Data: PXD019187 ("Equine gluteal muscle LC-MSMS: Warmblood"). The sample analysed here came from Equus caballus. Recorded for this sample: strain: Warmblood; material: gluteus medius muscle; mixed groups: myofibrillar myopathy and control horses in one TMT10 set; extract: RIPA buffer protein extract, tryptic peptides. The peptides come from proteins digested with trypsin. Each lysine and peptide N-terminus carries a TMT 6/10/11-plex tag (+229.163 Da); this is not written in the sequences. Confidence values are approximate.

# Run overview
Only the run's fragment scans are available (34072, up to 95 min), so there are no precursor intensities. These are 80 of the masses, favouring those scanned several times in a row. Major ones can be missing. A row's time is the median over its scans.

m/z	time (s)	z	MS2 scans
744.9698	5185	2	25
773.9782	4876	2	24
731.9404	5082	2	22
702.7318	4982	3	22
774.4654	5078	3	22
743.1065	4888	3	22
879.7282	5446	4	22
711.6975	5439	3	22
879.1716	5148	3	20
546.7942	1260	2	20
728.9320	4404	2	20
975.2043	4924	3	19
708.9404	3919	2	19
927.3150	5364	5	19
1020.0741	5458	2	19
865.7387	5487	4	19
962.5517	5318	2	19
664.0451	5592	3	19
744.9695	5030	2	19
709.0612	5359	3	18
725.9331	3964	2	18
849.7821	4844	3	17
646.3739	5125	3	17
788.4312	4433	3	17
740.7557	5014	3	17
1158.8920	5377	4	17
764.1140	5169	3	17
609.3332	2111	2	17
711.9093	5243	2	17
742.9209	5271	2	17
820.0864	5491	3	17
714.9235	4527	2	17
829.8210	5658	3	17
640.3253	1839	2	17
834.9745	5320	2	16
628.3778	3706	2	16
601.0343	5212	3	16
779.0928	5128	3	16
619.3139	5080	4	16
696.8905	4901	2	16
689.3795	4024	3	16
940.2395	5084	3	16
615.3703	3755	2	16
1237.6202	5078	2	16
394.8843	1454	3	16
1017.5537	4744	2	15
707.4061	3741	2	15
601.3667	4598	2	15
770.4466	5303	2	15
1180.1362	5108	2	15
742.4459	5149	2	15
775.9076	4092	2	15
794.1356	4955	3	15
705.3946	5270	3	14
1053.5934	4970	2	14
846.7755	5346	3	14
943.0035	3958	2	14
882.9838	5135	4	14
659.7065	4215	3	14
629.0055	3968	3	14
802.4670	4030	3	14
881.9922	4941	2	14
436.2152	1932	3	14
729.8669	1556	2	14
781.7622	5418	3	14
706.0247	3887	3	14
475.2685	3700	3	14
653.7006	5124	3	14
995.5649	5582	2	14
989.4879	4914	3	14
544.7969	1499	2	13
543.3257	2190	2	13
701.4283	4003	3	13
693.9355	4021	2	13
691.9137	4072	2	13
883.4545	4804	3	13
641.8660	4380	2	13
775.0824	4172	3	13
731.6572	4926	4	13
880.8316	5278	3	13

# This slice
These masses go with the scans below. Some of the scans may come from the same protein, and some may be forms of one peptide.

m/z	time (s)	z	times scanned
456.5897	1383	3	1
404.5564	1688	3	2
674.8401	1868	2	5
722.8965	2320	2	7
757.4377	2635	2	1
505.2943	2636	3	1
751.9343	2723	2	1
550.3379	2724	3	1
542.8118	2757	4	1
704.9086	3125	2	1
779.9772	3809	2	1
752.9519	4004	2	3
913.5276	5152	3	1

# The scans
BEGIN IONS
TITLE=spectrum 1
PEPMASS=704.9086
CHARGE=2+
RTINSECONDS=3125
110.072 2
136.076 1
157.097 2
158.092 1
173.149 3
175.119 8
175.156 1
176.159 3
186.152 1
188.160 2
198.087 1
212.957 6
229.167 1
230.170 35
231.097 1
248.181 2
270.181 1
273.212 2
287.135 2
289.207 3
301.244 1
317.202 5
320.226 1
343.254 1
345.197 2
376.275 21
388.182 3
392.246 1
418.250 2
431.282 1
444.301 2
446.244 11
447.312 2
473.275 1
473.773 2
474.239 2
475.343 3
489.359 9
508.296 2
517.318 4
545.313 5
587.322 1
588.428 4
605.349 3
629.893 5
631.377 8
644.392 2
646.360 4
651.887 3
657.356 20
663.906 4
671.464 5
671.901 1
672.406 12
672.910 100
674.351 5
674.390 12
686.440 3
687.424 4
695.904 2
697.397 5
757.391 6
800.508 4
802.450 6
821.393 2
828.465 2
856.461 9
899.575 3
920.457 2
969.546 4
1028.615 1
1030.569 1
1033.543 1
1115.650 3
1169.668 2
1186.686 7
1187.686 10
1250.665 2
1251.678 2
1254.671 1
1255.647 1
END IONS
Peptide call: SEVEM[Oxidation]VIK
How sure: 0.99
From: Dystrophin (DMD, A0A9L0RJK9)
Explained peaks: 376.28 -> y1 +K, 489.36 -> y2 +I, 588.43 -> y3 +V, 317.20 -> b1 +S, 446.24 -> b2 +E, 545.31 -> b3 +V, 674.35 -> b4 +E, 821.39 -> b5 +M[Oxidation], 920.46 -> b6 +V, 1033.54 -> b7 +I, 671.46 -> y4-64, 800.51 -> y5-64, 899.58 -> y6-64, 473.77 -> y6-17^2+, 1028.62 -> y7-64, 757.39 -> b5-64, 856.46 -> b6-64, 969.55 -> b7-64, 289.21 -> a1, 418.25 -> a2, 517.32 -> a3, 646.36 -> a4, 672.91 -> precursor-64^2+, 695.90 -> precursor-18^2+, 230.17 -> cleaved tag

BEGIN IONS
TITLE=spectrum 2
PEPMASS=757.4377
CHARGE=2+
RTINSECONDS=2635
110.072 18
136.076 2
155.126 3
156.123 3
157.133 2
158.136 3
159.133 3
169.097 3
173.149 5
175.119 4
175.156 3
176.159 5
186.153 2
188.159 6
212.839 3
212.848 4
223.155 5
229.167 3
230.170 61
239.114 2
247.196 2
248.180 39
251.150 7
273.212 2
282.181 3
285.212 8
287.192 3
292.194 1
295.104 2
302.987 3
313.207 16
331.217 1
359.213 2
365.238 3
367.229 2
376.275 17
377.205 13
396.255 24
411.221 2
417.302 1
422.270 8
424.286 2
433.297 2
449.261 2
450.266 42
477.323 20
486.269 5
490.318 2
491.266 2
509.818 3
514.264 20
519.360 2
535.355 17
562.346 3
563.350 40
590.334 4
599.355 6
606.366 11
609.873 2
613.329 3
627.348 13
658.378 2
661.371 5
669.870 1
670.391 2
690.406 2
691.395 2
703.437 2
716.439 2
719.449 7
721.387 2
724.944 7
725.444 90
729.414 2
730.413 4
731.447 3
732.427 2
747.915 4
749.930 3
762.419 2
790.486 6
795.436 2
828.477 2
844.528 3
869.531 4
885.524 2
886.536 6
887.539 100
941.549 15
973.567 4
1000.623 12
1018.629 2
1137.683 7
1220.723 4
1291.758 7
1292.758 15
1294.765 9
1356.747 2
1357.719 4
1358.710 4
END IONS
Peptide call: M[Oxidation]HLPALETK
How sure: 0.99
From: Dystrophin (DMD, A0A9L0RJK9)
Explained peaks: 376.28 -> y1 +K, 477.32 -> y2 +T, 606.37 -> y3 +E, 719.45 -> y4 +L, 790.49 -> y5 +A, 887.54 -> y6 +P, 1000.62 -> y7 +L, 1137.68 -> y8 +H, 377.21 -> b1 +M[Oxidation], 514.26 -> b2 +H, 627.35 -> b3 +L, 795.44 -> b5 +PA, 869.53 -> y6-18, 450.27 -> b2-64, 563.35 -> b3-64, 844.53 -> b6-64, 973.57 -> b7-64, 486.27 -> a2, 599.36 -> a3, 725.44 -> precursor-64^2+, 282.18 -> int(LPA), 411.22 -> int(PALE), 110.07 -> Imm-H, 230.17 -> cleaved tag

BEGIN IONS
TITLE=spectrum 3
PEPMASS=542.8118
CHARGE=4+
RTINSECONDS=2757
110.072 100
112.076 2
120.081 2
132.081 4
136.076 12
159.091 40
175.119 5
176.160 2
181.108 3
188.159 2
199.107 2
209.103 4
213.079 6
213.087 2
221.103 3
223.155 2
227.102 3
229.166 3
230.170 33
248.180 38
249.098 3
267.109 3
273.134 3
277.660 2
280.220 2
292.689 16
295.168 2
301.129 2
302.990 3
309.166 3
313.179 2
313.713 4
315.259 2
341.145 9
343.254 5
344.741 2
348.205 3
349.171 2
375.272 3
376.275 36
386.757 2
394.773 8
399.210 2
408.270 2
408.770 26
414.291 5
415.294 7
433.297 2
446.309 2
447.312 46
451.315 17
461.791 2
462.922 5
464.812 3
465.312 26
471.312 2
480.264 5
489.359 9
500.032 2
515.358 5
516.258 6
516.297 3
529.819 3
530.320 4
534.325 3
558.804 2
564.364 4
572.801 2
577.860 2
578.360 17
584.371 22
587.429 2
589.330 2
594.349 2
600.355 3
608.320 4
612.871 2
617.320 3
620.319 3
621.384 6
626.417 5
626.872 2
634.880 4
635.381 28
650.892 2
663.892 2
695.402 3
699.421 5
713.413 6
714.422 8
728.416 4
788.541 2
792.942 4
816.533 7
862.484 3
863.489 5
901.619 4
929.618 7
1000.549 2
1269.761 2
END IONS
Peptide call: KTQIPENWEHAK
How sure: 0.99
From: Dystrophin (DMD, A0A9L0RJK9)
Explained peaks: 376.28 -> y1 +K, 447.31 -> y2 +A, 584.37 -> y3 +H, 292.69 -> y3^2+, 713.41 -> y4 +E, 620.32 -> y8^2+, 587.43 -> b1 +K, 344.74 -> b2^2+ +T, 816.53 -> b3 +Q, 408.77 -> b3^2+, 929.62 -> b4 +I, 465.31 -> b4^2+, 578.36 -> b6^2+ +PE, 1269.76 -> b7 +N, 635.38 -> b7^2+, 728.42 -> b8^2+ +W, 792.94 -> b9^2+ +E, 695.40 -> y4-18, 348.21 -> y4-18^2+, 626.87 -> b7-17^2+, 788.54 -> a3, 901.62 -> a4, 181.11 -> int(HA-28), 199.11 -> int(PE-28), 209.10 -> int(HA), 227.10 -> int(PE), 249.10 -> int(EH-18), 267.11 -> int(EH), 273.13 -> int(NW-28), 301.13 -> int(NW), 341.15 -> int(PEN), 110.07 -> Imm-H, 159.09 -> Imm-W, 230.17 -> cleaved tag
Likely interfering peptide: IGAEVYHHLK (3+), giving 471.31 -> b3, 489.36 -> y2, 600.36 -> b4, 626.42 -> y3, 699.42 -> b5, 862.48 -> b6

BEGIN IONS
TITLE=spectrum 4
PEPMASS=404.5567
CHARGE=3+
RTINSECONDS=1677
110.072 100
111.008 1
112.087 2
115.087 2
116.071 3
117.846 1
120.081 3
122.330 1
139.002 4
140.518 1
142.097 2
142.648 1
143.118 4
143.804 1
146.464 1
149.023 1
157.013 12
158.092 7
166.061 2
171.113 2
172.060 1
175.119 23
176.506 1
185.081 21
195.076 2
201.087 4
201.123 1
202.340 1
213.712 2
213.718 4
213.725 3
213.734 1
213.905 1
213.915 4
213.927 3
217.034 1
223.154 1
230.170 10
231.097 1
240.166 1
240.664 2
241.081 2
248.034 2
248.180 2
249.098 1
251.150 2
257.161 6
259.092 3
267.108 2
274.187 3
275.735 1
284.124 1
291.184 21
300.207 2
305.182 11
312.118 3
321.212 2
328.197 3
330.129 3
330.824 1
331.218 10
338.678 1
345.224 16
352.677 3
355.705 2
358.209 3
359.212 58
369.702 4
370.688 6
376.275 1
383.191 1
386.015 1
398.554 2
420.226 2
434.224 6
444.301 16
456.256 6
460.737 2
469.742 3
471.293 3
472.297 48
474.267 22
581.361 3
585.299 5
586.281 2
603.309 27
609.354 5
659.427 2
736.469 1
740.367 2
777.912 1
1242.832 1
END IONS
Peptide call: ELHEEAVR
How sure: 0.99
From: Dystrophin (DMD, A0A9L0RJK9)
Explained peaks: 175.12 -> y1 +R, 274.19 -> y2 +V, 345.22 -> y3 +A, 474.27 -> y4 +E, 603.31 -> y5 +E, 740.37 -> y6 +H, 370.69 -> y6^2+, 359.21 -> b1 +E, 472.30 -> b2 +L, 609.35 -> b3 +H, 305.18 -> b3^2+, 369.70 -> b4^2+ +E, 434.22 -> b5^2+ +E, 469.74 -> b6^2+ +A, 158.09 -> y1-17, 257.16 -> y2-17, 328.20 -> y3-17, 456.26 -> y4-18, 585.30 -> y5-18, 586.28 -> y5-17, 460.74 -> b6-18^2+, 331.22 -> a1, 444.30 -> a2, 581.36 -> a3, 398.55 -> precursor-18^3+, 143.12 -> int(AV-28), 171.11 -> int(AV), 201.09 -> int(EA), 223.15 -> int(LH-28), 231.10 -> int(EE-28), 241.08 -> int(EE-18), 249.10 -> int(HE-18), 251.15 -> int(LH), 259.09 -> int(EE), 267.11 -> int(HE), 312.12 -> int(EEA-18), 330.13 -> int(EEA), 110.07 -> Imm-H, 112.09 -> Imm-R-17, 230.17 -> cleaved tag

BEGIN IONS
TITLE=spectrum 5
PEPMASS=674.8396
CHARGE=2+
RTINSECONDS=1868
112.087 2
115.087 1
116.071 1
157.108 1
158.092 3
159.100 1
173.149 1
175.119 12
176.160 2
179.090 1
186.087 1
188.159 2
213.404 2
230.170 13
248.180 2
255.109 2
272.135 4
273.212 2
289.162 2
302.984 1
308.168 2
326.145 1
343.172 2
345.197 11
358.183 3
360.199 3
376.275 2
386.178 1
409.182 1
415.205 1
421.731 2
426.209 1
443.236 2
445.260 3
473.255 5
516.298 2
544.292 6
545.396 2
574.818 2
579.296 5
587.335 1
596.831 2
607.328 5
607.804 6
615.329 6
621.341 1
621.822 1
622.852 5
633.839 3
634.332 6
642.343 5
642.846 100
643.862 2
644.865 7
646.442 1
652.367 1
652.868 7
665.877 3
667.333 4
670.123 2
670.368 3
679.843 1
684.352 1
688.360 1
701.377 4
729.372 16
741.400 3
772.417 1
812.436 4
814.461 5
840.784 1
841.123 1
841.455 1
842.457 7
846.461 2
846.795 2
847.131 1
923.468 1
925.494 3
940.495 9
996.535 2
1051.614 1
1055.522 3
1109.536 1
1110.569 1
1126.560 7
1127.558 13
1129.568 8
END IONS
Peptide call: DQAANLM[Oxidation]ANR
How sure: 0.99
From: Dystrophin (DMD, A0A9L0RJK9)
Explained peaks: 175.12 -> y1 +R, 289.16 -> y2 +N, 360.20 -> y3 +A, 345.20 -> b1 +D, 473.26 -> b2 +Q, 544.29 -> b3 +A, 615.33 -> b4 +A, 729.37 -> b5 +N, 842.46 -> b6 +L, 157.11 -> y1-18, 158.09 -> y1-17, 272.14 -> y2-17, 343.17 -> y3-17, 443.24 -> y4-64, 741.40 -> y7-64, 812.44 -> y8-64, 940.50 -> y9-64, 925.49 -> b7-64, 996.54 -> b8-64, 1110.57 -> b9-64, 445.26 -> a2, 516.30 -> a3, 587.34 -> a4, 701.38 -> a5, 814.46 -> a6, 642.85 -> precursor-64^2+, 112.09 -> Imm-R-17, 230.17 -> cleaved tag

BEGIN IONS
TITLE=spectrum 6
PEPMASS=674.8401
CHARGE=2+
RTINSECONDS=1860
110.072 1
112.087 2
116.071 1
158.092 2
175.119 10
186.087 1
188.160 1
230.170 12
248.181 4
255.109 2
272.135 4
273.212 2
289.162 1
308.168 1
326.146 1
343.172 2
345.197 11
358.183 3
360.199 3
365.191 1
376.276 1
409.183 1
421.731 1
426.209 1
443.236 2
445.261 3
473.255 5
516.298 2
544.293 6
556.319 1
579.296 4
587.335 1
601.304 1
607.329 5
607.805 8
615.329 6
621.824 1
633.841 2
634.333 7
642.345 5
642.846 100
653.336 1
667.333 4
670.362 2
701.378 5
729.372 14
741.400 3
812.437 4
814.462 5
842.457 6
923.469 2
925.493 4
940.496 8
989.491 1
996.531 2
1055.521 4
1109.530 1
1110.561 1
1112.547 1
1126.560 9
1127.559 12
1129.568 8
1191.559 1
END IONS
The same precursor as scan 5 and at about the same time. Shared peaks include scan 5's b2, b3, b4, b5, b6, y1, y2 and y3.
Peptide call: DQAANLM[Oxidation]ANR
How sure: 0.99
From: Dystrophin (DMD, A0A9L0RJK9)
Explained peaks: 175.12 -> y1 +R, 289.16 -> y2 +N, 360.20 -> y3 +A, 345.20 -> b1 +D, 473.26 -> b2 +Q, 544.29 -> b3 +A, 615.33 -> b4 +A, 729.37 -> b5 +N, 842.46 -> b6 +L, 989.49 -> b7 +M[Oxidation], 158.09 -> y1-17, 272.14 -> y2-17, 343.17 -> y3-17, 443.24 -> y4-64, 556.32 -> y5-64, 670.36 -> y6-64, 741.40 -> y7-64, 812.44 -> y8-64, 940.50 -> y9-64, 925.49 -> b7-64, 996.53 -> b8-64, 445.26 -> a2, 516.30 -> a3, 587.34 -> a4, 701.38 -> a5, 814.46 -> a6, 642.85 -> precursor-64^2+, 112.09 -> Imm-R-17, 230.17 -> cleaved tag

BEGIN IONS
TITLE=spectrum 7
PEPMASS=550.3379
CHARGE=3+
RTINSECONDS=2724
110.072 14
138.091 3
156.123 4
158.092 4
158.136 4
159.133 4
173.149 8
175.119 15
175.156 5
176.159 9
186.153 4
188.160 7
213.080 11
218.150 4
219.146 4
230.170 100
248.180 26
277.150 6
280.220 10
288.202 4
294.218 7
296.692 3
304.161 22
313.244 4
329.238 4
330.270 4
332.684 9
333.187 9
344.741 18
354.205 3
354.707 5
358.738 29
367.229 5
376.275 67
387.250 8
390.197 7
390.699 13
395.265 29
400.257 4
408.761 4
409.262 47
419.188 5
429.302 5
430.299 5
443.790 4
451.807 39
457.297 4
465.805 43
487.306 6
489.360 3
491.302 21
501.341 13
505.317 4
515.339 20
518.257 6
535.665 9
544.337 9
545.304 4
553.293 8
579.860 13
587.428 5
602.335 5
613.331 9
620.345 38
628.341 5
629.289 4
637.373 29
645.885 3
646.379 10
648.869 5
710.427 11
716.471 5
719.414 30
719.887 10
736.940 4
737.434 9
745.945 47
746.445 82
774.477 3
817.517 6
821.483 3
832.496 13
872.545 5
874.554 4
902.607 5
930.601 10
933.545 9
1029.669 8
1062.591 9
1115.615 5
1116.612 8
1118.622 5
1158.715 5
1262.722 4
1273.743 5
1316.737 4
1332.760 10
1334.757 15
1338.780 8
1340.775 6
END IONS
Peptide call: KETLVEDK
How sure: 0.99
From: Dystrophin (DMD, A0A9L0RJK9)
Explained peaks: 376.28 -> y1 +K, 491.30 -> y2 +D, 620.35 -> y3 +E, 719.41 -> y4 +V, 832.50 -> y5 +L, 933.55 -> y6 +T, 1062.59 -> y7 +E, 587.43 -> b1 +K, 294.22 -> b1^2+, 716.47 -> b2 +E, 358.74 -> b2^2+, 817.52 -> b3 +T, 409.26 -> b3^2+, 930.60 -> b4 +L, 465.81 -> b4^2+, 1029.67 -> b5 +V, 515.34 -> b5^2+, 1158.72 -> b6 +E, 579.86 -> b6^2+, 1273.74 -> b7 +D, 637.37 -> b7^2+, 602.34 -> y3-18, 400.26 -> b3-18^2+, 902.61 -> a4, 544.34 -> precursor-18^3+, 230.17 -> cleaved tag

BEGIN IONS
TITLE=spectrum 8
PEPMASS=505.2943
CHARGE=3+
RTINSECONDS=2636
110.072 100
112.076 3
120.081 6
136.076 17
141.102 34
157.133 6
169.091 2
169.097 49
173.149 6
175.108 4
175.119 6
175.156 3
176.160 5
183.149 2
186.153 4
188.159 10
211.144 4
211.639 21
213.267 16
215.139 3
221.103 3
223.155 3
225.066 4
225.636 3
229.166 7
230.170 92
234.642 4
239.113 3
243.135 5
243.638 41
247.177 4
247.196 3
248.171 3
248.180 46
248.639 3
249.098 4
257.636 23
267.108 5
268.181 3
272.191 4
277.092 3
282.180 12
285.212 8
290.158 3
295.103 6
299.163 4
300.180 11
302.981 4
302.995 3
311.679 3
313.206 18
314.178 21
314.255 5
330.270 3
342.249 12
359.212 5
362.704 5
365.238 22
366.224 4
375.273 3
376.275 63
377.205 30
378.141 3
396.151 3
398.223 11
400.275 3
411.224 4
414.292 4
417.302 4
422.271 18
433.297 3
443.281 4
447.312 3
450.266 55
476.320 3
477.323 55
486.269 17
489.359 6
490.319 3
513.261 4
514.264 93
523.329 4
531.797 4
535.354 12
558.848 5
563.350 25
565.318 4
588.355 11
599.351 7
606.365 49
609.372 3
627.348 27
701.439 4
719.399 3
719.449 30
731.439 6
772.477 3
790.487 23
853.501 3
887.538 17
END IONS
Same neutral mass as scan 2, in a different charge state and at about the same time. The peaks in common include that scan's b2, b3, y1, y2, y3, y4, y5 and y6.
Peptide call: M[Oxidation]HLPALETK
How sure: 0.99
From: Dystrophin (DMD, A0A9L0RJK9)
Explained peaks: 376.28 -> y1 +K, 477.32 -> y2 +T, 606.37 -> y3 +E, 719.45 -> y4 +L, 790.49 -> y5 +A, 887.54 -> y6 +P, 377.21 -> b1 +M[Oxidation], 514.26 -> b2 +H, 257.64 -> b2^2+, 627.35 -> b3 +L, 314.18 -> b3^2+, 362.70 -> b4^2+ +P, 398.22 -> b5^2+ +A, 588.36 -> y3-18, 701.44 -> y4-18, 772.48 -> y5-18, 450.27 -> b2-64, 563.35 -> b3-64, 731.44 -> b5-64, 486.27 -> a2, 599.35 -> a3, 141.10 -> int(PA-28), 169.10 -> int(PA), 183.15 -> int(LP-28), 211.14 -> int(LP), 215.14 -> int(LE-28), 243.14 -> int(LE), 282.18 -> int(LPA), 411.22 -> int(PALE), 110.07 -> Imm-H, 230.17 -> cleaved tag

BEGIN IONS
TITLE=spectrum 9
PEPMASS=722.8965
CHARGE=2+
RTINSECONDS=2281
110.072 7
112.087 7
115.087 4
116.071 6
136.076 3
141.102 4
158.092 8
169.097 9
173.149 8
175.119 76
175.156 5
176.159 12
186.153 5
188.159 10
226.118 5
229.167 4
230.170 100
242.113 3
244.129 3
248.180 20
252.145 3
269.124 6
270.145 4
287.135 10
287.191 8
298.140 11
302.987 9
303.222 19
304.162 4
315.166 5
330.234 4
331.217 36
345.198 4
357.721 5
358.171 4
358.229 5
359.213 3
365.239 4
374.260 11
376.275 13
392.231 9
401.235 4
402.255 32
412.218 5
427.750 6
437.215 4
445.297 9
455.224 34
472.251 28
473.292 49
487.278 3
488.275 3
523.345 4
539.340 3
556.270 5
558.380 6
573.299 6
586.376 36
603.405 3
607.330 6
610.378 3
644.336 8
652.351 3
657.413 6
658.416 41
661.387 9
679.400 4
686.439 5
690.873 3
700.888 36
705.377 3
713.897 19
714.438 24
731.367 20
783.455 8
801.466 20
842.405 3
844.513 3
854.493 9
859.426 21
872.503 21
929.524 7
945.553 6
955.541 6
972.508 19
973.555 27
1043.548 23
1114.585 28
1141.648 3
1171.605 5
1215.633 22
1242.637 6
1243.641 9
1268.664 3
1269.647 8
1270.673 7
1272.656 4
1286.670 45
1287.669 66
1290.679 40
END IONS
Peptide call: TAALQSATPAER
How sure: 0.99
From: Dystrophin (DMD, A0A9L0RJK9)
Explained peaks: 175.12 -> y1 +R, 304.16 -> y2 +E, 472.25 -> y4 +PA, 573.30 -> y5 +T, 644.34 -> y6 +A, 731.37 -> y7 +S, 859.43 -> y8 +Q, 972.51 -> y9 +L, 1043.55 -> y10 +A, 1114.59 -> y11 +A, 331.22 -> b1 +T, 402.26 -> b2 +A, 473.29 -> b3 +A, 586.38 -> b4 +L, 714.44 -> b5 +Q, 801.47 -> b6 +S, 872.50 -> b7 +A, 973.56 -> b8 +T, 1141.65 -> b10 +PA, 1270.67 -> b11 +E, 158.09 -> y1-17, 287.14 -> y2-17, 358.17 -> y3-17, 455.22 -> y4-17, 556.27 -> y5-17, 842.41 -> y8-17, 783.46 -> b6-18, 854.49 -> b7-18, 955.54 -> b8-18, 303.22 -> a1, 374.26 -> a2, 445.30 -> a3, 558.38 -> a4, 686.44 -> a5, 844.51 -> a7, 945.55 -> a8, 713.90 -> precursor-18^2+, 141.10 -> int(PA-28), 169.10 -> int(PA), 270.15 -> int(ATP), 298.14 -> int(PAE), 112.09 -> Imm-R-17, 230.17 -> cleaved tag

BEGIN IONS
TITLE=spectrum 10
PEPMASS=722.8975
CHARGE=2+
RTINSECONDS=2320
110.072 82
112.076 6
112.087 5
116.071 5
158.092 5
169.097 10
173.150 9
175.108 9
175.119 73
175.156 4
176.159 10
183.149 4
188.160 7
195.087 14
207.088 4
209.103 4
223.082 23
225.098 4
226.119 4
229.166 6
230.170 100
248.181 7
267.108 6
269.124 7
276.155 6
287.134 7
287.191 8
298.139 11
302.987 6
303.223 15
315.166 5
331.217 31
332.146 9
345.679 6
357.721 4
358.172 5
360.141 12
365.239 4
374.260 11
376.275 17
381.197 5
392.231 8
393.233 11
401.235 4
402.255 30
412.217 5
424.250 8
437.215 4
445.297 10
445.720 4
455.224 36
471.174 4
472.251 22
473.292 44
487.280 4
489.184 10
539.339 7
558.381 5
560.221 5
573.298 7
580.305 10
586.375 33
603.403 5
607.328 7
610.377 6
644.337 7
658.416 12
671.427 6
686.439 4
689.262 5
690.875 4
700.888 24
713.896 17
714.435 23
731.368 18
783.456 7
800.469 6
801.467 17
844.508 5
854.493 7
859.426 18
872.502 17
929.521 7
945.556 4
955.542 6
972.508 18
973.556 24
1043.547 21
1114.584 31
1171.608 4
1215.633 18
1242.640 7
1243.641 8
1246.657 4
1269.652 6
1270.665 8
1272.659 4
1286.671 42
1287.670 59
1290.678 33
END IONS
Same precursor as scan 9. The peaks in common include that scan's y4, y5, y6, y7, y8, y9, y10 and y11.
Peptide call: TAALQSATPAER
How sure: 0.99
From: Dystrophin (DMD, A0A9L0RJK9)
Explained peaks: 175.12 -> y1 +R, 472.25 -> y4 +PAE, 573.30 -> y5 +T, 644.34 -> y6 +A, 731.37 -> y7 +S, 859.43 -> y8 +Q, 972.51 -> y9 +L, 1043.55 -> y10 +A, 1114.58 -> y11 +A, 331.22 -> b1 +T, 402.26 -> b2 +A, 473.29 -> b3 +A, 586.38 -> b4 +L, 714.44 -> b5 +Q, 801.47 -> b6 +S, 872.50 -> b7 +A, 973.56 -> b8 +T, 158.09 -> y1-17, 287.13 -> y2-17, 358.17 -> y3-17, 455.22 -> y4-17, 783.46 -> b6-18, 854.49 -> b7-18, 955.54 -> b8-18, 303.22 -> a1, 374.26 -> a2, 445.30 -> a3, 558.38 -> a4, 686.44 -> a5, 844.51 -> a7, 945.56 -> a8, 713.90 -> precursor-18^2+, 169.10 -> int(PA), 298.14 -> int(PAE), 112.09 -> Imm-R-17, 230.17 -> cleaved tag

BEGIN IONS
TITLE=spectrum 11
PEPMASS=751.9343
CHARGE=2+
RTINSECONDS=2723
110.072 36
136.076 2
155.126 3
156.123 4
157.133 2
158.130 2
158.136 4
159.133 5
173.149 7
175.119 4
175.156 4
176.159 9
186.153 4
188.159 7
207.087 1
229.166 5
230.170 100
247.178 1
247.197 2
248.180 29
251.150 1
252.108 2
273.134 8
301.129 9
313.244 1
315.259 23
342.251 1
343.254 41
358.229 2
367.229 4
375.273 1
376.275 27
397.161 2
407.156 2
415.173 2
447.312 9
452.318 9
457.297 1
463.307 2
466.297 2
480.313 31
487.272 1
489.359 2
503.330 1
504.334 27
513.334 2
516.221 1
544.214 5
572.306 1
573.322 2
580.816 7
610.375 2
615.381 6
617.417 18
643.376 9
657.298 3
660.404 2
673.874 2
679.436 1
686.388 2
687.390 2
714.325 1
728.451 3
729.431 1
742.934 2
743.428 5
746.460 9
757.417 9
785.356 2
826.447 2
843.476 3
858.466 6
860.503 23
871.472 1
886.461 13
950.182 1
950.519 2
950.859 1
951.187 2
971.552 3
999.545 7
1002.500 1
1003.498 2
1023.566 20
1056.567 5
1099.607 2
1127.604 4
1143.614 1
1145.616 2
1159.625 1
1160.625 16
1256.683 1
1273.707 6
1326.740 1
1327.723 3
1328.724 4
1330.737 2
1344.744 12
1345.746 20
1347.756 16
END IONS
Peptide call: LHYNELGAK
How sure: 0.99
From: Dystrophin (DMD, A0A9L0RJK9)
Explained peaks: 376.28 -> y1 +K, 447.31 -> y2 +A, 504.33 -> y3 +G, 617.42 -> y4 +L, 746.46 -> y5 +E, 860.50 -> y6 +N, 1023.57 -> y7 +Y, 1160.63 -> y8 +H, 580.82 -> y8^2+, 343.25 -> b1 +L, 480.31 -> b2 +H, 643.38 -> b3 +Y, 757.42 -> b4 +N, 886.46 -> b5 +E, 999.55 -> b6 +L, 1056.57 -> b7 +G, 1127.60 -> b8 +A, 728.45 -> y5-18, 729.43 -> y5-17, 843.48 -> y6-17, 572.31 -> y8-17^2+, 315.26 -> a1, 452.32 -> a2, 615.38 -> a3, 858.47 -> a5, 971.55 -> a6, 1099.61 -> a8, 742.93 -> precursor-18^2+, 743.43 -> precursor-17^2+, 273.13 -> int(HY-28), 301.13 -> int(HY), 407.16 -> int(YNE), 415.17 -> int(HYN), 544.21 -> int(HYNE), 110.07 -> Imm-H, 136.08 -> Imm-Y, 230.17 -> cleaved tag

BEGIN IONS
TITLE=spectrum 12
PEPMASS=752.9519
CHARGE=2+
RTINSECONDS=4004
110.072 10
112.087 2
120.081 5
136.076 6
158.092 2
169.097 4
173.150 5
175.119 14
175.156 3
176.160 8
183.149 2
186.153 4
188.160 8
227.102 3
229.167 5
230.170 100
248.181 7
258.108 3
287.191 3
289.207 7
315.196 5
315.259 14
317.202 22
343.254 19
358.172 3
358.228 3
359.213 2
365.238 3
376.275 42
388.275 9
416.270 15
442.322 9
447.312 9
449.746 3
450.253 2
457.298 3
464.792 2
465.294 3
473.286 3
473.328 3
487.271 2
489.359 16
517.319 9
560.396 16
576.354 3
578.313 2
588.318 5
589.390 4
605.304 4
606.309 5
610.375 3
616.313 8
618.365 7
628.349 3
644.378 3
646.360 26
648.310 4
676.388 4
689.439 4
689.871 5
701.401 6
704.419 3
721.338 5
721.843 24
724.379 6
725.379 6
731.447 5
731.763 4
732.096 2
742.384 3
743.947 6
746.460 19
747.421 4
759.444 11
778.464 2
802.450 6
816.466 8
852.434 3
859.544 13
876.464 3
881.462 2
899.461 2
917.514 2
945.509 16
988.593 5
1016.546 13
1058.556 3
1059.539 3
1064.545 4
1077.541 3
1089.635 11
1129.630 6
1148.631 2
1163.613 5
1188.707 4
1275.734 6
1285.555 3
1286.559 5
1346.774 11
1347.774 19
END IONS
Peptide call: SVTELGEALK
How sure: 0.99
From: Dystrophin (DMD, A0A9L0RJK9)
Explained peaks: 376.28 -> y1 +K, 489.36 -> y2 +L, 560.40 -> y3 +A, 689.44 -> y4 +E, 746.46 -> y5 +G, 859.54 -> y6 +L, 988.59 -> y7 +E, 1089.64 -> y8 +T, 1188.71 -> y9 +V, 317.20 -> b1 +S, 416.27 -> b2 +V, 517.32 -> b3 +T, 646.36 -> b4 +E, 759.44 -> b5 +L, 816.47 -> b6 +G, 945.51 -> b7 +E, 1016.55 -> b8 +A, 1129.63 -> b9 +L, 628.35 -> b4-18, 289.21 -> a1, 388.28 -> a2, 618.37 -> a4, 731.45 -> a5, 917.51 -> a7, 743.95 -> precursor-18^2+, 258.11 -> int(GEA), 230.17 -> cleaved tag
Likely interfering peptide: GFLEAEGGSVALPGDGQLRR (3+), giving 175.12 -> y1, 676.39 -> b4, 747.42 -> b5, 876.46 -> b6, 1077.54 -> b9

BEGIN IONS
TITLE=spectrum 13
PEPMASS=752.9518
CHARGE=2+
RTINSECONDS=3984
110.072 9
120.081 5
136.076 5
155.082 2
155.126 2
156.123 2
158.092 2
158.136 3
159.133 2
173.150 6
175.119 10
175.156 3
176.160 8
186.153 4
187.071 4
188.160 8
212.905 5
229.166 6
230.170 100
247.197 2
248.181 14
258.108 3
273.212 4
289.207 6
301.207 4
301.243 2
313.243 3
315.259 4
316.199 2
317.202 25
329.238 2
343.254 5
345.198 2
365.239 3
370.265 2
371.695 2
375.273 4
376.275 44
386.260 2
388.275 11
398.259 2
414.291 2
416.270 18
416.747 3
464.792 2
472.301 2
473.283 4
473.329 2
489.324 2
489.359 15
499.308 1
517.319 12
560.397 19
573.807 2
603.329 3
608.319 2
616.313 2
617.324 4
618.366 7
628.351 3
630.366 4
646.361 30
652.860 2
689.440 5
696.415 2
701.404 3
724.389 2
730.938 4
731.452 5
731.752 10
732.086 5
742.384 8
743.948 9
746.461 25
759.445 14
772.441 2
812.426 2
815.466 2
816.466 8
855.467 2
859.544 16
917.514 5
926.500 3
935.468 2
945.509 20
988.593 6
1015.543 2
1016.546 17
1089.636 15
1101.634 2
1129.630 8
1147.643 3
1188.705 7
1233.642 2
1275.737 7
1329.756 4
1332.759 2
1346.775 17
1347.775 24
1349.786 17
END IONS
The same precursor as scan 12 and at about the same time. The peaks in common include scan 12's y2, y3, y4, y5, y6, y7, y8 and y9.
Peptide call: SVTELGEALK
How sure: 0.99
From: Dystrophin (DMD, A0A9L0RJK9)
Explained peaks: 376.28 -> y1 +K, 489.36 -> y2 +L, 560.40 -> y3 +A, 689.44 -> y4 +E, 746.46 -> y5 +G, 859.54 -> y6 +L, 988.59 -> y7 +E, 1089.64 -> y8 +T, 1188.71 -> y9 +V, 317.20 -> b1 +S, 416.27 -> b2 +V, 517.32 -> b3 +T, 646.36 -> b4 +E, 759.45 -> b5 +L, 816.47 -> b6 +G, 945.51 -> b7 +E, 1016.55 -> b8 +A, 1129.63 -> b9 +L, 398.26 -> b2-18, 499.31 -> b3-18, 628.35 -> b4-18, 289.21 -> a1, 388.28 -> a2, 489.32 -> a3, 618.37 -> a4, 731.45 -> a5, 917.51 -> a7, 1101.63 -> a9, 743.95 -> precursor-18^2+, 187.07 -> int(GE), 258.11 -> int(GEA), 230.17 -> cleaved tag

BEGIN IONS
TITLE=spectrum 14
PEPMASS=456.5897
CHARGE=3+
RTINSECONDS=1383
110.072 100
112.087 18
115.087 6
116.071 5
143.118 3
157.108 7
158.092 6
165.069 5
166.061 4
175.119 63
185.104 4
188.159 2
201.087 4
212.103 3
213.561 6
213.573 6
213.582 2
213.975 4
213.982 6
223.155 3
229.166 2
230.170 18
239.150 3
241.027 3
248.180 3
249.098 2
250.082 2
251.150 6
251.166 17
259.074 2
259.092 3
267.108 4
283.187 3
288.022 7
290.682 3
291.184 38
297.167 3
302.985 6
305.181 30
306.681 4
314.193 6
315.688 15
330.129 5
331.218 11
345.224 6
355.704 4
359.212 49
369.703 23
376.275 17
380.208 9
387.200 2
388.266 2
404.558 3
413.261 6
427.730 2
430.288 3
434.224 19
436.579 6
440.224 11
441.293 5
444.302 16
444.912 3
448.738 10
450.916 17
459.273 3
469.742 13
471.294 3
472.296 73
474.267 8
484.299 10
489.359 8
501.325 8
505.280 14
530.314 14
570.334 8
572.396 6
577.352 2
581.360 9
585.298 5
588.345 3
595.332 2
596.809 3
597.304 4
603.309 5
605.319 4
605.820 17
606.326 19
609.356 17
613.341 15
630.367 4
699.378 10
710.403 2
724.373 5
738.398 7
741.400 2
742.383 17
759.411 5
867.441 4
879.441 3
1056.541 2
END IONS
Relative to scan 4, this peptide measures about 156.10 Da heavier. Recurring here: that scan's b1, b2, b3, b3^2+, b4^2+, b5^2+, b6^2+ and y1. Shifted by that mass, divided by the ion's charge: scan 4's y2 to 430.29 (y3 here), y3 to 501.33 (y4 here), y4 to 630.37 (y5 here), y5 to 759.41 (y6 here), y6^2+ to 448.74 (y7^2+ here).
Peptide call: ELHEEAVRR
How sure: 0.99
From: Dystrophin (DMD, A0A9L0RJK9)
Explained peaks: 175.12 -> y1 +R, 331.22 -> y2 +R, 430.29 -> y3 +V, 501.33 -> y4 +A, 251.17 -> y4^2+, 630.37 -> y5 +E, 315.69 -> y5^2+, 759.41 -> y6 +E, 380.21 -> y6^2+, 448.74 -> y7^2+ +H, 505.28 -> y8^2+ +L, 359.21 -> b1 +E, 472.30 -> b2 +L, 609.36 -> b3 +H, 305.18 -> b3^2+, 738.40 -> b4 +E, 369.70 -> b4^2+, 867.44 -> b5 +E, 434.22 -> b5^2+, 469.74 -> b6^2+ +A, 157.11 -> y1-18, 158.09 -> y1-17, 314.19 -> y2-17, 413.26 -> y3-17, 484.30 -> y4-17, 613.34 -> y5-17, 306.68 -> y5-18^2+, 741.40 -> y6-18, 742.38 -> y6-17, 879.44 -> y7-17, 440.22 -> y7-17^2+, 444.30 -> a2, 581.36 -> a3, 710.40 -> a4, 450.92 -> precursor-17^3+, 201.09 -> int(EA), 223.16 -> int(LH-28), 249.10 -> int(HE-18), 251.15 -> int(LH), 259.09 -> int(EE), 267.11 -> int(HE), 330.13 -> int(EEA), 110.07 -> Imm-H, 112.09 -> Imm-R-17, 230.17 -> cleaved tag

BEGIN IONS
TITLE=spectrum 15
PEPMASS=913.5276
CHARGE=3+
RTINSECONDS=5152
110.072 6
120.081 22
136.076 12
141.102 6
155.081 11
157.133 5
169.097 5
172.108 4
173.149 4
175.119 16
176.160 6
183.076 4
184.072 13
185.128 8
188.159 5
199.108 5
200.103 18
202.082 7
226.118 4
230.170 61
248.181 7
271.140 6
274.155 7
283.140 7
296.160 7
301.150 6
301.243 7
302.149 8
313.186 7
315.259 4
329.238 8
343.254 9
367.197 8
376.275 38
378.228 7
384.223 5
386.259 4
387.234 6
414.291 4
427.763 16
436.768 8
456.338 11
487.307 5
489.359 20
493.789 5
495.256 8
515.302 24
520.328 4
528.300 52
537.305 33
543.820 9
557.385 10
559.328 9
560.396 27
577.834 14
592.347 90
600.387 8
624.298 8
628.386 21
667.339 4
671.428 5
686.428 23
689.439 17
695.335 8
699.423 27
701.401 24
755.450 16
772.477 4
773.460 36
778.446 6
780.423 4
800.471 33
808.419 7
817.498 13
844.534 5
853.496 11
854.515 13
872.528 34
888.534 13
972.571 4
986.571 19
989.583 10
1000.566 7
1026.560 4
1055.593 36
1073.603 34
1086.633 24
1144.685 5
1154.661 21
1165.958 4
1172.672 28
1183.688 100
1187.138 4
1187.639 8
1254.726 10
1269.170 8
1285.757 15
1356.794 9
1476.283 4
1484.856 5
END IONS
Peptide call: LLTESVNSVIAQAPPTAQEALK
How sure: 0.99
From: Dystrophin (DMD, A0A9L0RJK9)
Explained peaks: 376.28 -> y1 +K, 489.36 -> y2 +L, 560.40 -> y3 +A, 689.44 -> y4 +E, 817.50 -> y5 +Q, 888.53 -> y6 +A, 989.58 -> y7 +T, 1086.63 -> y8 +P, 543.82 -> y8^2+, 1183.69 -> y9 +P, 592.35 -> y9^2+, 1254.73 -> y10 +A, 343.25 -> b1 +L, 456.34 -> b2 +L, 557.39 -> b3 +T, 686.43 -> b4 +E, 773.46 -> b5 +S, 872.53 -> b6 +V, 986.57 -> b7 +N, 1073.60 -> b8 +S, 1172.67 -> b9 +V, 1285.76 -> b10 +I, 1356.79 -> b11 +A, 1484.86 -> b12 +Q, 671.43 -> y4-18, 800.47 -> y5-17, 755.45 -> b5-18, 854.52 -> b6-18, 1055.59 -> b8-18, 1154.66 -> b9-18, 315.26 -> a1, 844.53 -> a6, 141.10 -> int(AP-28), 157.13 -> int(IA-28), 169.10 -> int(AP), 172.11 -> int(AQ-28), 184.07 -> int(NS-18), 185.13 -> int(IA), 199.11 -> int(PT), 200.10 -> int(AQ), 202.08 -> int(NS), 271.14 -> int(AQA), 283.14 -> int(SVN-18), 296.16 -> int(PPT), 301.15 -> int(SVN), 313.19 -> int(IAQ), 367.20 -> int(APPT), 384.22 -> int(IAQA), 495.26 -> int(PPTAQ), 624.30 -> int(PPTAQE), 230.17 -> cleaved tag

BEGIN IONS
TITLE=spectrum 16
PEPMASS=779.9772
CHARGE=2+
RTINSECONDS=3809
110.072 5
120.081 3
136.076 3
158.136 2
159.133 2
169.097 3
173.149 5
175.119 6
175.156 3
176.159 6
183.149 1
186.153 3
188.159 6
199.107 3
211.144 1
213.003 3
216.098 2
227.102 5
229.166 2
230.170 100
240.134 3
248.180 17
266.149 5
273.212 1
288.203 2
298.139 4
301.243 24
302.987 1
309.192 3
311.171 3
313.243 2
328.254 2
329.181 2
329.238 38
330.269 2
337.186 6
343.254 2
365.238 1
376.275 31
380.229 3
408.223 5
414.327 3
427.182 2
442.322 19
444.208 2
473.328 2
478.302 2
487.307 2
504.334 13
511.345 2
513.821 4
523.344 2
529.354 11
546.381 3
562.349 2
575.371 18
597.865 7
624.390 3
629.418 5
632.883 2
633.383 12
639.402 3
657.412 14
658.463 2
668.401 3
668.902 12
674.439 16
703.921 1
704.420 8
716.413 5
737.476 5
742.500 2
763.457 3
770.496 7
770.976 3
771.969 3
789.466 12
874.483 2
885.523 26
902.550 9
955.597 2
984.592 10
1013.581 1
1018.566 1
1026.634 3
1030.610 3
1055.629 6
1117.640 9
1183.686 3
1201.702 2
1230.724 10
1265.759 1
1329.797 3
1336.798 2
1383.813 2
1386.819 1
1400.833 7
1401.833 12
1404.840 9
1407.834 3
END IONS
Peptide call: VLSQIDVAQK
How sure: 0.99
From: Dystrophin (DMD, A0A9L0RJK9)
Explained peaks: 376.28 -> y1 +K, 504.33 -> y2 +Q, 575.37 -> y3 +A, 674.44 -> y4 +V, 789.47 -> y5 +D, 902.55 -> y6 +I, 1030.61 -> y7 +Q, 1117.64 -> y8 +S, 1230.72 -> y9 +L, 329.24 -> b1 +V, 442.32 -> b2 +L, 529.35 -> b3 +S, 657.41 -> b4 +Q, 770.50 -> b5 +I, 885.52 -> b6 +D, 984.59 -> b7 +V, 1055.63 -> b8 +A, 1183.69 -> b9 +Q, 487.31 -> y2-17, 1013.58 -> y7-17, 511.35 -> b3-18, 639.40 -> b4-18, 301.24 -> a1, 414.33 -> a2, 629.42 -> a4, 742.50 -> a5, 770.98 -> precursor-18^2+, 216.10 -> int(SQ), 311.17 -> int(LSQ-18), 329.18 -> int(LSQ), 444.21 -> int(SQID), 230.17 -> cleaved tag

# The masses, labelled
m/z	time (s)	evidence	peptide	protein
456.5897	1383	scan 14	ELHEEAVRR	DMD
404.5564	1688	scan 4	ELHEEAVR	DMD
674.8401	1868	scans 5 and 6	DQAANLM[Oxidation]ANR	DMD
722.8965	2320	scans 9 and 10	TAALQSATPAER	DMD
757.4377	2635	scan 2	M[Oxidation]HLPALETK	DMD
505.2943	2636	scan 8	M[Oxidation]HLPALETK	DMD
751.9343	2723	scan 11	LHYNELGAK	DMD
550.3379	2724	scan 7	KETLVEDK	DMD
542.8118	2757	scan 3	KTQIPENWEHAK	DMD
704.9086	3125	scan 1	SEVEM[Oxidation]VIK	DMD
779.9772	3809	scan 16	VLSQIDVAQK	DMD
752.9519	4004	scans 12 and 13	SVTELGEALK	DMD
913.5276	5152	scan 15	LLTESVNSVIAQAPPTAQEALK	DMD

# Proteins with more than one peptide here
- Scans 1, 2, 3, 4, 5, 6, 7, 8, 9, 10, 11, 12, 13, 14, 15 and 16: 12 peptides of Dystrophin (DMD, A0A9L0RJK9). These scans cover residues 1358-1379, 1495-1503, 1582-1591, 1625-1633, 1659-1666, 1692-1700, 1772-1781, 1787-1794, 1878-1887, 2202-2213 and 2271-2282 of its 3820 residues.